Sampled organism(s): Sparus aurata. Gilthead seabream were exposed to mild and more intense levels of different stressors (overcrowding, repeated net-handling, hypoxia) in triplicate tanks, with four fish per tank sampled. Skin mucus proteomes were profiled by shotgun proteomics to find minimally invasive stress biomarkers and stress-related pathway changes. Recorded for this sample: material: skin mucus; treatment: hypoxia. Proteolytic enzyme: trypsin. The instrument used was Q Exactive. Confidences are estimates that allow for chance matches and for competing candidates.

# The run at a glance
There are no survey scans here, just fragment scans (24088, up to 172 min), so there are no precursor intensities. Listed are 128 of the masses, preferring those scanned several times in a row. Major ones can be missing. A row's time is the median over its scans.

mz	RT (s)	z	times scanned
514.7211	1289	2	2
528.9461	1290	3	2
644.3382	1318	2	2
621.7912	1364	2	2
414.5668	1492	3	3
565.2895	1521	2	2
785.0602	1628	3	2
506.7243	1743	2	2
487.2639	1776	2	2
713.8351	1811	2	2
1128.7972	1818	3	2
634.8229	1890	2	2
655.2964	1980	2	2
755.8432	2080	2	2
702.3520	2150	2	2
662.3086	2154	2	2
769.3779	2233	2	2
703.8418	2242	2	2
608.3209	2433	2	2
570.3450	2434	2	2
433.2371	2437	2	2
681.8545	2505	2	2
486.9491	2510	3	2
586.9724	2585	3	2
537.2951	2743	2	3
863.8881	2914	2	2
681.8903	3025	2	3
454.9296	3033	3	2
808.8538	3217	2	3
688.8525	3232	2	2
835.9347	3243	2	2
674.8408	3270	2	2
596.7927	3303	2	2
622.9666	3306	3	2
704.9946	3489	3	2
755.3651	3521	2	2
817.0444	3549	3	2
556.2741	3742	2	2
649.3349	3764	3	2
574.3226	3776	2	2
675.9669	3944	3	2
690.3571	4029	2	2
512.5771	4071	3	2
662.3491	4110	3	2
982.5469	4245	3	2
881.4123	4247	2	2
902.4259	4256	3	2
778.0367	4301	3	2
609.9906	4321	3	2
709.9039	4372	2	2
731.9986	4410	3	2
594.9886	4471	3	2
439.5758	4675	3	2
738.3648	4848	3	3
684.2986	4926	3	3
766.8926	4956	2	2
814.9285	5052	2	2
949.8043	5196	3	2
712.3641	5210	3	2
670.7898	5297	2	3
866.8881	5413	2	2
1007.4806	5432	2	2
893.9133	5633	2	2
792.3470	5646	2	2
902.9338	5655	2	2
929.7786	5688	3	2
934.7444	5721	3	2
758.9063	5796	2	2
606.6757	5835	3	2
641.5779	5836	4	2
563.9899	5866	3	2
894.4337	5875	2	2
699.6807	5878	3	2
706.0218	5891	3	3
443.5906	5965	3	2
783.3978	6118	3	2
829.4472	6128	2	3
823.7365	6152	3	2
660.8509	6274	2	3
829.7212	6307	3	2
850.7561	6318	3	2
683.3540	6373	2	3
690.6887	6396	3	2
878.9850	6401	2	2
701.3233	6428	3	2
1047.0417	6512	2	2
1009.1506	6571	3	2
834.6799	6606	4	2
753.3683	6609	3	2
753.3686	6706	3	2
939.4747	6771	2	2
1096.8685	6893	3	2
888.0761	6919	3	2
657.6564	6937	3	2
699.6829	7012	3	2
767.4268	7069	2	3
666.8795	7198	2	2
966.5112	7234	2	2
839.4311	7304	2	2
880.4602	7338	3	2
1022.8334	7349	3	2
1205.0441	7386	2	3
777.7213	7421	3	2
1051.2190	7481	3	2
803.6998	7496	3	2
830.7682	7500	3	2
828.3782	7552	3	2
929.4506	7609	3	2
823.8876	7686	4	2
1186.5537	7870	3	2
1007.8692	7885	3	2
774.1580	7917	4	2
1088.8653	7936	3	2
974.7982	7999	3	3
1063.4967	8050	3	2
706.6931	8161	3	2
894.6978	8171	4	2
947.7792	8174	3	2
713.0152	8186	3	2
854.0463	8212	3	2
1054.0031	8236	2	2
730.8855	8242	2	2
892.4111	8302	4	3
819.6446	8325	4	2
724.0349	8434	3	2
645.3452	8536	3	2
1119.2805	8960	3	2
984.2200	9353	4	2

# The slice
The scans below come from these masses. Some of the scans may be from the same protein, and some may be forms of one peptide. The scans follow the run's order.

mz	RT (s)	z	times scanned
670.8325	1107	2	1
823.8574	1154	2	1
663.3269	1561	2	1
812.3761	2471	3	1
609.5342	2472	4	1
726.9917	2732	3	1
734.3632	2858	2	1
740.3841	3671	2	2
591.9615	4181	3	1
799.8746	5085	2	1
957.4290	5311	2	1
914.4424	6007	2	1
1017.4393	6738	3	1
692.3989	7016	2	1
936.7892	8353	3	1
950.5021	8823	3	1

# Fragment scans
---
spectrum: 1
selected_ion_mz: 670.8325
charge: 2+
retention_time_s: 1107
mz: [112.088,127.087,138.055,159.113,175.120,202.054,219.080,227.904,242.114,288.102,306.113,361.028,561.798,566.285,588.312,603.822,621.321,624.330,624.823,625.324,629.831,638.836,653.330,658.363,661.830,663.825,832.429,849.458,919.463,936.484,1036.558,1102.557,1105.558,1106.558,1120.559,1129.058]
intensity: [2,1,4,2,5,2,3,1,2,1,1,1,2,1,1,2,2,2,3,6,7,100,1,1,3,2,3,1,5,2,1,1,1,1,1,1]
Peaks accounted for: 638.836: prec-CH4SO^2 | 175.120: y1 | 919.463: y9-NH3 | 832.429: y8-NH3 | 219.080: b2 | 661.830: prec-H2O^2 | 561.798: y11^2 | 112.088: immonium R-NH3 | 242.114: b3-CH4SO | 936.484: y9 | 658.363: y6-NH3 | 1102.557: b12-CH4SO | 288.102: b3-H2O | 1106.558: y11-NH3 M+1 | 306.113: b3 | 1105.558: y11-NH3 | 849.458: y8
Likeliest peptide: AM[Oxidation]SVSSSSSGIRR - 0.90
Source protein: Keratin 4 (LOC115583917, A0A671XAX9) (or a close relative)

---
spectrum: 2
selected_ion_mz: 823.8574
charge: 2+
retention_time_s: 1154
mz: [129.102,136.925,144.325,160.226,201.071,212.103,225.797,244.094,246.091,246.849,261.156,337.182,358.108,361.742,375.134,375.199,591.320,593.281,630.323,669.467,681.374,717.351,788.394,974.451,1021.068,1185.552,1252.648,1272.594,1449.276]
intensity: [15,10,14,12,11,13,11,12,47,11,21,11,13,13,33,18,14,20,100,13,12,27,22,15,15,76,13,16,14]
Peaks accounted for: 630.323: y6 | 1185.552: y12 | 246.091: b2 | 375.134: b3 | 717.351: y7 | 788.394: y8 | 261.156: y2 | 593.281: y12^2 | 375.199: y3 | 1272.594: y13 | 129.102: y1-H2O | 974.451: y10 | 358.108: b3-NH3 | 212.103: internal-PN | 244.094: internal-NE
Likeliest peptide: MNESPNGEASPSANNK - 0.99
Source protein: small monomeric GTPase (LOC115580274, A0A671U4D7)

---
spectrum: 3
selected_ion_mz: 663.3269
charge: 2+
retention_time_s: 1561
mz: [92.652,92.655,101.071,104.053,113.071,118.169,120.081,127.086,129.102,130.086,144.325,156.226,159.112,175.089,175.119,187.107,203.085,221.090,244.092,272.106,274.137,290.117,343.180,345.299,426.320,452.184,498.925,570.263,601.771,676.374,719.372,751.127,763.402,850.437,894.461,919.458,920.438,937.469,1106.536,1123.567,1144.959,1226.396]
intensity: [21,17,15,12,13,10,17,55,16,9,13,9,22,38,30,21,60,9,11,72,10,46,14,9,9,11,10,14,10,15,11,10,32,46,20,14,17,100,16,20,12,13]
Peaks accounted for: 937.469: y9 | 272.106: b3-H2O | 203.085: b2 | 290.117: b3 | 850.437: y8 | 175.089: a2 | 763.402: y7 | 175.119: y1 | 159.112: internal-SV-CO | 187.107: internal-SV | 1123.567: y11 | 920.438: y9-NH3 | 1106.536: y11-NH3 | 676.374: y6 | 919.458: y9-H2O | 104.053: immonium M | 274.137: internal-SVS
Likeliest peptide: AMSVSSSSSGIR[Deamidated]R - 0.90
Source protein: Keratin 4 (LOC115583917, A0A671XAX9) (or a close relative)

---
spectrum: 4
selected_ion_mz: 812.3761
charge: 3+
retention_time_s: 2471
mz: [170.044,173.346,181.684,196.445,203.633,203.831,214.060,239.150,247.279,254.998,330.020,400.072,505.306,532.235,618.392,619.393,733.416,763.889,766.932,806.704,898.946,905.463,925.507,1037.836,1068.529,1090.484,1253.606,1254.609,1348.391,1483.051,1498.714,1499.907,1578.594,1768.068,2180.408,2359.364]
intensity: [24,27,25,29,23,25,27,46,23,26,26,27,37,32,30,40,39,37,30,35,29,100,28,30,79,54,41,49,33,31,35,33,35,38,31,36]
Peaks accounted for: 905.463: y8 | 1068.529: y9 | 1254.609: y11 M+1 | 239.150: b2-H2O | 1253.606: y11 | 733.416: y6 | 505.306: y4 | 1498.714: y14 | 806.704: prec-NH3^3 | 532.235: b4-NH3 | 618.392: y5
Likeliest peptide: QKYEEMQSSAGQYGDDLRTTK - 0.90
Source protein: Keratin 4 (LOC115583917, A0A671XAX9) (or a close relative)

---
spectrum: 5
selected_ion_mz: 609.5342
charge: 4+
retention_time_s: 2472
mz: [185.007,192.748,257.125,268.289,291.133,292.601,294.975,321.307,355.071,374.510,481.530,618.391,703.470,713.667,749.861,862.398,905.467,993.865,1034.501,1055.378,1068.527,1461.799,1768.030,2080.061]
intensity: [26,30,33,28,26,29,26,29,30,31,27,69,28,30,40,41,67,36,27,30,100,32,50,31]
Same neutral mass as scan 4, at another charge and at about the same time. The peaks in common include scan 4's y5, y8 and y9.
Peaks accounted for: 1068.527: y9 | 618.391: y5 | 905.467: y8 | 749.861: y14^2 | 257.125: internal-AGQ
Likeliest peptide: QKYEEMQSSAGQYGDDLRTTK - 0.60
Source protein: Keratin 4 (LOC115583917, A0A671XAX9) (or a close relative), if the peptide is right

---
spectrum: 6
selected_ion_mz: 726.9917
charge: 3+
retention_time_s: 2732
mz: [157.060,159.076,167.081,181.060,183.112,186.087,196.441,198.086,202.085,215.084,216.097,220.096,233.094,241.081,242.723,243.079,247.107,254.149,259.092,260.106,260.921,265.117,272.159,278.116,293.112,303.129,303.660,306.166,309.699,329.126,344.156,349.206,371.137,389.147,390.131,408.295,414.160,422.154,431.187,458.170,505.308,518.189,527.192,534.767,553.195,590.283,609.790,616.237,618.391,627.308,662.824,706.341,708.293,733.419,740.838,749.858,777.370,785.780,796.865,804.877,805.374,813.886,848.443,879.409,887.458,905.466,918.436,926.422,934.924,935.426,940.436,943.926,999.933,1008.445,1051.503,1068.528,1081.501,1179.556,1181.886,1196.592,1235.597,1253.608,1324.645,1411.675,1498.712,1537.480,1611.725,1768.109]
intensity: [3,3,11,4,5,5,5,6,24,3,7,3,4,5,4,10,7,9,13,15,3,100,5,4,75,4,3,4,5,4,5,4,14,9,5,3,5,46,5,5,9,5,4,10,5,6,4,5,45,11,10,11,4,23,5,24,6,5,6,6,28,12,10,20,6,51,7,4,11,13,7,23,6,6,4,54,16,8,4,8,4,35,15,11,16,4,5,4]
Against scan 4, the neutral mass is about 256.15 Da lighter. Shared peaks include that scan's y4, y5, y6, y8, y9, y11 and y14.
Peaks accounted for: 265.117: a2 | 293.112: b2 | 1068.528: y9 | 905.466: y8 | 422.154: b3 | 618.391: y5 | 1253.608: y11 | 805.374: y15-NH3^2 | 749.858: y14^2 | 733.419: y6 | 943.926: y17^2 | 879.409: y16^2 | 1498.712: y14 | 260.106: internal-MQ | 1324.645: y12 | 371.137: internal-EMQ-H2O | 935.426: y17-H2O^2 M+1 | 259.092: internal-EE | 813.886: y15^2 | 706.341: y13^2 | 1411.675: y13 | 627.308: y11^2 | 934.924: y17-H2O^2 | 662.824: y12^2 | 848.443: y7 | 534.767: y9^2 | 389.147: internal-EMQ | 505.308: y4 | 1196.592: y10 | 1179.556: y10-NH3 | 216.097: internal-QS | 198.086: internal-QS-H2O | 999.933: y18-NH3^2 | 590.283: y10-NH3^2 | 887.458: y8-H2O | 804.877: y15-H2O^2 | 1008.445: y18^2 | 344.156: internal-SAGQ | 553.195: b4 | 309.699: y5^2 | 186.087: internal-GQ | 241.081: internal-EE-H2O | 518.189: internal-EEMQ | 390.131: internal-EEM | 303.129: internal-QSS | 1051.503: y9-NH3 | 349.206: y3 | 1235.597: y11-H2O | 159.076: internal-SA
Likeliest peptide: YEEMQSSAGQYGDDLRTTK - 0.99
Source protein: Keratin 4 (LOC115583917, A0A671XAX9) (or a close relative)

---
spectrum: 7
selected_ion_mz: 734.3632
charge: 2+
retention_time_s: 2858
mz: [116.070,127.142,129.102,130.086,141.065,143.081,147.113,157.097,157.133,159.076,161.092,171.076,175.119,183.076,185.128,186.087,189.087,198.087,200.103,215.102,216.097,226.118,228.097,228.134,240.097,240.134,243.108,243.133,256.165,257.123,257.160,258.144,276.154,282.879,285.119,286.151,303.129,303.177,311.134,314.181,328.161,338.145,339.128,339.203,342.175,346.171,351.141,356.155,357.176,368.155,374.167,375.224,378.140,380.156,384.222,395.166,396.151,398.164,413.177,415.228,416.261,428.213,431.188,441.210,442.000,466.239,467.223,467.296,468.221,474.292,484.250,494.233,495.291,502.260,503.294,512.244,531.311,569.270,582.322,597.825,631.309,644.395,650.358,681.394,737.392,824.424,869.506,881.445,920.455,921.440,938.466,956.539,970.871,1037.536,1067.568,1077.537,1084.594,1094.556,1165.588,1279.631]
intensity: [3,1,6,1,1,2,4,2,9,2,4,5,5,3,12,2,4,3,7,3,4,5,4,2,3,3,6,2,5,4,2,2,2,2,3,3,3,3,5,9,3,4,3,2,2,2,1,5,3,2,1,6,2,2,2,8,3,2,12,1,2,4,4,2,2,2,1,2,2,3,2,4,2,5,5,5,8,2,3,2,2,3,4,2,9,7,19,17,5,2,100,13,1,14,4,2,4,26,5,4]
Peaks accounted for: 938.466: y9 | 1094.556: y11 | 881.445: y8 | 1037.536: y10 | 413.177: b6-H2O | 737.392: y6 | 824.424: y7 | 243.108: internal-GGAG | 129.102: internal-GV-CO | 503.294: y4 | 175.119: y1 | 920.455: y9-H2O | 512.244: b7-H2O | 1165.588: y12 | 356.155: b5-H2O | 171.076: b2-H2O | 228.097: b3-H2O | 431.188: b6 | 650.358: y5 | 161.092: a2 | 1279.631: y14 | 189.087: b2 | 216.097: internal-TGG | 285.119: b4-H2O | 303.129: b4 | 198.087: internal-TGG-H2O | 286.151: y2-NH3 | 303.177: y2 | 346.171: a5 | 159.076: internal-TG | 157.097: internal-GV | 416.261: y3 | 186.087: internal-GGA | 921.440: y9-NH3 | 228.134: internal-AGV | 569.270: b8-H2O | 1077.537: y11-NH3 | 141.065: internal-TG-H2O | 374.167: b5
Likeliest peptide: STGGAGVGGSSFSIQR - 0.99
Source protein: Keratin 4 (LOC115583917, A0A671XAX9) (or a close relative)
Probably co-isolated: ALAQQSPQIGVVEK (2+), giving 147.113: y1 | 185.128: b2 | 256.165: b3 | 276.154: y2 | 375.224: y3 | 384.222: b4 | 474.292: y4 | 531.311: y5 | 644.395: y6 | 869.506: y8 | 956.539: y9 | 1084.594: y10

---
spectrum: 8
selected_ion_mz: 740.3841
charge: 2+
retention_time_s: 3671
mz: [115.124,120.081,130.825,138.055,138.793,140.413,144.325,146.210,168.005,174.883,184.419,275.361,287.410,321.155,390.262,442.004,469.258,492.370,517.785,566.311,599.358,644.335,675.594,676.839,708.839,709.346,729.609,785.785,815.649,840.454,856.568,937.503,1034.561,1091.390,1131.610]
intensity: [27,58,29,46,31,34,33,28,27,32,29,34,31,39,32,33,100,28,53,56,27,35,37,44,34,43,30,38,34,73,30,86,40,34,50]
Peaks accounted for: 469.258: y9^2 | 937.503: y9 | 840.454: y8 | 120.081: immonium F | 566.311: y11^2 | 517.785: y10^2 | 1131.610: y11 | 1034.561: y10 | 644.335: y6
Likeliest peptide: SGGFPPPPVPSTPSR - 0.90
Source protein: WASP actin nucleation promoting factor (WAS, A0A671WDW1)

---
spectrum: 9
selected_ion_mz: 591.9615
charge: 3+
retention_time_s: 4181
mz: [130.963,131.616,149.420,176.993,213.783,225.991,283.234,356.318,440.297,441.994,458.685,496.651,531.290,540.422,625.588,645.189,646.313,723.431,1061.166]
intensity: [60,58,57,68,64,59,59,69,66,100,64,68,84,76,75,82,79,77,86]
Peaks accounted for: 531.290: y4 | 646.313: y5 | 723.431: b6 | 440.297: b4
Likeliest peptide: IRGLPWSC[Carbamidomethyl]SADEVQR - 0.90
Source protein: Heterogeneous nuclear ribonucleoprotein H1 (hnrnph1, A0A671U8X9)

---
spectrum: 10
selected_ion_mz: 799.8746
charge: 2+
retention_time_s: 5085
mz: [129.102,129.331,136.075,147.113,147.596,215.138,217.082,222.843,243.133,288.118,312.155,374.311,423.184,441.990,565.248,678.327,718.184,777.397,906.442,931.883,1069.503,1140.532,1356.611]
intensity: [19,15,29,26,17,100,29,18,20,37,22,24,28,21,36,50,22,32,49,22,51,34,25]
Peaks accounted for: 215.138: a2 | 1069.503: y9 | 678.327: y6 | 906.442: y8 | 288.118: internal-SEA | 565.248: y5 | 1140.532: y10 | 777.397: y7 | 136.075: immonium Y | 217.082: internal-SE | 147.113: y1 | 1356.611: y12 | 312.155: b3-H2O | 243.133: b2 | 129.102: y1-H2O
Likeliest peptide: ELSEAYEVLSDESK - 0.99
Source protein: DnaJ heat shock protein family (Hsp40) member B6b (dnajb6b, A0A671VYW1)

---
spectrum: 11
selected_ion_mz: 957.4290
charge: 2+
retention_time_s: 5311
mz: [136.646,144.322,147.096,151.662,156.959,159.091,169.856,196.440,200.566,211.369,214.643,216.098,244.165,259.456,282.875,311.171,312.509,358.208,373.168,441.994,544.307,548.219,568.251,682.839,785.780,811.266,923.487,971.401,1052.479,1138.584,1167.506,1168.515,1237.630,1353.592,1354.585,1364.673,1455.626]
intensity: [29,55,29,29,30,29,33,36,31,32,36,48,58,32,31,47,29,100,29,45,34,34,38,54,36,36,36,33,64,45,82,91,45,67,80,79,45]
Peaks accounted for: 358.208: y3 | 1168.515: y10 M+1 | 1167.506: y10 | 1354.585: y11 M+1 | 1353.592: y11 | 1052.479: y9 | 244.165: y2 | 311.171: b3-H2O | 544.307: y5 | 159.091: immonium W
Likeliest peptide: ISQMTWDSNFC[Carbamidomethyl]SVNPK - 0.90
Source protein: Coronin (coro1a, A0A671Y936)

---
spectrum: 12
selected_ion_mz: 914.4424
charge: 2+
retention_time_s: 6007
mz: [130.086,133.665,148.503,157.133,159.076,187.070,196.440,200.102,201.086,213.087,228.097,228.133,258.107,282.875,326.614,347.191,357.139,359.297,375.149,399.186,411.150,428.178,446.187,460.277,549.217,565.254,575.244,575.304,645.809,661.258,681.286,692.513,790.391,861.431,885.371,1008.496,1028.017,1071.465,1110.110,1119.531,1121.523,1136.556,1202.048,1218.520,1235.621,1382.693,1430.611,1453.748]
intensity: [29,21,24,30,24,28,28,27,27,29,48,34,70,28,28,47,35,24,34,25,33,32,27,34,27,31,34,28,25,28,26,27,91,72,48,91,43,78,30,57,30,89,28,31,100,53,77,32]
Peaks accounted for: 1235.621: y11 | 1008.496: y9 | 790.391: y7 | 1136.556: y10 | 861.431: y8 | 258.107: internal-GEA | 1119.531: y10-NH3 | 1382.693: y12 | 228.097: b3-H2O | 347.191: y3 | 357.139: b4-H2O | 460.277: y4 | 575.244: b6-H2O | 375.149: b4 | 228.133: internal-VQ | 428.178: b5-H2O | 130.086: y1-NH3 | 575.304: y5 | 187.070: internal-GE | 201.086: internal-EA | 446.187: b5 | 159.076: internal-TG
Likeliest peptide: STGEAFVQFASQDIAEK - 0.99
Source protein: Heterogeneous nuclear ribonucleoprotein H1 (hnrnph1, A0A671U8X9)

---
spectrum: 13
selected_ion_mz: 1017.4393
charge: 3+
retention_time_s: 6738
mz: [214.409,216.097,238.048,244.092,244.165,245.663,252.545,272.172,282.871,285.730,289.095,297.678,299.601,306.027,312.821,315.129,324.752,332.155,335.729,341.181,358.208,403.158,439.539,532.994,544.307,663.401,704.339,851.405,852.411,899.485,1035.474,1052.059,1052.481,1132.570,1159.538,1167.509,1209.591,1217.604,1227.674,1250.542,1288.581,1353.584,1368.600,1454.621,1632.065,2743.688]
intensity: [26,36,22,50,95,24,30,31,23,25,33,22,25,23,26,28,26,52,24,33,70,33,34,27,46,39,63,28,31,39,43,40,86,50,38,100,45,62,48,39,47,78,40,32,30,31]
Against scan 11, this peptide measures about 1136.45 Da heavier. The peaks in common include scan 11's y2, y3, y5, y9, y10 and y11.
Peaks accounted for: 1167.509: y10 | 244.165: y2 | 1052.481: y9 | 1353.584: y11 | 358.208: y3 | 704.339: y6 | 244.092: internal-DQ | 1288.581: y21^2 | 544.307: y5 | 1035.474: y17^2 | 1368.600: y22^2 | 1250.542: b10 | 216.097: internal-SQ | 341.181: y3-NH3 | 403.158: internal-TWD | 289.095: internal-QC[Carbamidomethyl] | 1454.621: y12 | 852.411: y7 M+1 | 315.129: b3 | 851.405: y7
Likeliest peptide: ADQC[Carbamidomethyl]YDDIRISQMTWDSNFC[Carbamidomethyl]SVNPK - 0.99
Source protein: Coronin (coro1a, A0A671Y936)

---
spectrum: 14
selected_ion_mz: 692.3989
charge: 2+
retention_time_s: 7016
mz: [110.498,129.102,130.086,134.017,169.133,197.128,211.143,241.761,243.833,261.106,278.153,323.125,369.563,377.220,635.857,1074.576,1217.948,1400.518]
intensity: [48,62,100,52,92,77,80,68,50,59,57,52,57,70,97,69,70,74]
Peaks accounted for: 130.086: y1-NH3 | 635.857: y11^2 | 211.143: b2 | 377.220: y3 | 1074.576: y9 | 129.102: y1-H2O | 278.153: y2
Likeliest peptide: IPVNEVELLVMK - 0.90
Source protein: 26S proteasome non-ATPase regulatory subunit 13 (PSMD13, A0A671WLZ0)

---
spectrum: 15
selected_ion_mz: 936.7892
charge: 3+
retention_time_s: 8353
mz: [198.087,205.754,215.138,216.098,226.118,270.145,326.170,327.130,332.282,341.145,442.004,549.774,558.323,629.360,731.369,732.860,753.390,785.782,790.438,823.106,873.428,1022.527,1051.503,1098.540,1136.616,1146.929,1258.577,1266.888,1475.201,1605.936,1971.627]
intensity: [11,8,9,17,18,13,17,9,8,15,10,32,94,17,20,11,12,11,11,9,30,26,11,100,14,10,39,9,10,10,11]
Peaks accounted for: 1098.540: y11 | 558.323: y6 | 1258.577: y12 | 549.774: y11^2 | 873.428: y9 | 1022.527: b9 | 226.118: internal-PQ | 216.098: internal-NT | 326.170: internal-PLD | 629.360: y7 | 341.145: internal-PQD | 270.145: b3 | 753.390: internal-PLDWLQ | 198.087: internal-NT-H2O
Likeliest peptide: APTPLDWLQLENTAC[Carbamidomethyl]PQDEAPGSGLK - 0.90
Source protein: SUMO-activating enzyme subunit 2 (UBA2, A0A671UV35)

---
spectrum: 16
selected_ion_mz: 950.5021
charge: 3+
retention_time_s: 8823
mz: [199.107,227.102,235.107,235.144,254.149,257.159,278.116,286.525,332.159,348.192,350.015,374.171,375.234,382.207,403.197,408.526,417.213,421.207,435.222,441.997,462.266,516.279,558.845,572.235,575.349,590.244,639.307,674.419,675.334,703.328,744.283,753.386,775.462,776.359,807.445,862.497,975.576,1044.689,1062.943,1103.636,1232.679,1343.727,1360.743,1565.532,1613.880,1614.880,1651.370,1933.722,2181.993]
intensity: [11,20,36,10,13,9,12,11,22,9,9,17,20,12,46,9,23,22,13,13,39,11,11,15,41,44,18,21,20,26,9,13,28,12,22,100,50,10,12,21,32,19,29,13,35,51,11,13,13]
Peaks accounted for: 862.497: y8 | 1614.880: y15 M+1 | 975.576: y9 | 590.244: internal-PEFTD | 575.349: y5 | 462.266: y4 | 235.107: b2 | 1613.880: y15 | 1232.679: y11 | 1360.743: y12 | 775.462: y7 | 703.328: internal-PEFTDL | 417.213: b4-H2O | 807.445: y15^2 | 1103.636: y10 | 674.419: y6 | 227.102: internal-PE | 375.234: y3 | 1343.727: y25^2 | 639.307: internal-PGVQEQ | 374.171: internal-PEF | 254.149: internal-PGV | 435.222: b4 | 382.207: internal-PGVQ | 516.279: b5-H2O | 199.107: internal-PE-CO | 348.192: b3 | 257.159: y2-NH3
Likeliest peptide: YALSVPEFTDLPGVQEQLSTVLSTVR - 0.99
Source protein: a variant or close relative of Collagen type VI alpha 3 chain (COL6A3, A0A671VCD1)

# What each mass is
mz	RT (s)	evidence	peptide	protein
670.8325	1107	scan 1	AM[Oxidation]SVSSSSSGIRR	Keratin 4 (A0A671XAX9) (or a close relative)
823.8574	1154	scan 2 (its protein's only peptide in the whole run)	MNESPNGEASPSANNK	small monomeric GTPase (A0A671U4D7) (rests on one peptide)
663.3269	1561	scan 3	AMSVSSSSSGIR[Deamidated]R	Keratin 4 (A0A671XAX9) (or a close relative)
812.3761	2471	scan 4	QKYEEMQSSAGQYGDDLRTTK	Keratin 4 (A0A671XAX9) (or a close relative)
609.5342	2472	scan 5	QKYEEMQSSAGQYGDDLRTTK (uncertain)	Keratin 4 (A0A671XAX9) (or a close relative), if the peptide is right
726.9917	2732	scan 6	YEEMQSSAGQYGDDLRTTK	Keratin 4 (A0A671XAX9) (or a close relative)
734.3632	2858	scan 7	STGGAGVGGSSFSIQR	Keratin 4 (A0A671XAX9) (or a close relative)
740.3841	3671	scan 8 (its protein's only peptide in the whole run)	SGGFPPPPVPSTPSR	WAS (rests on one peptide)
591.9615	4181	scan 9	IRGLPWSC[Carbamidomethyl]SADEVQR	hnrnph1
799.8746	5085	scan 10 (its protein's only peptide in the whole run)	ELSEAYEVLSDESK	dnajb6b (rests on one peptide)
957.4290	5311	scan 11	ISQMTWDSNFC[Carbamidomethyl]SVNPK	coro1a
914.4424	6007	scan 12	STGEAFVQFASQDIAEK	hnrnph1
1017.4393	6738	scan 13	ADQC[Carbamidomethyl]YDDIRISQMTWDSNFC[Carbamidomethyl]SVNPK	coro1a
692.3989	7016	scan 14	IPVNEVELLVMK	PSMD13
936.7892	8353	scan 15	APTPLDWLQLENTAC[Carbamidomethyl]PQDEAPGSGLK	UBA2
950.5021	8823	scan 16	YALSVPEFTDLPGVQEQLSTVLSTVR	a variant or close relative of COL6A3

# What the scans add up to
- Scans 1, 3, 4, 6 and 7: 4 peptides of Keratin 4 (LOC115583917, A0A671XAX9). These scans cover residues 8-36 and 305-325 of its 484 residues. Scan 5 may belong here too.
- Scans 9 and 12: 2 peptides of Heterogeneous nuclear ribonucleoprotein H1 (hnrnph1, A0A671U8X9). These scans cover residues 10-24 and 146-162 of its 409 residues.
- Scans 11 and 13: 2 peptides of Coronin (coro1a, A0A671Y936). These scans cover residues 21-45 of its 457 residues.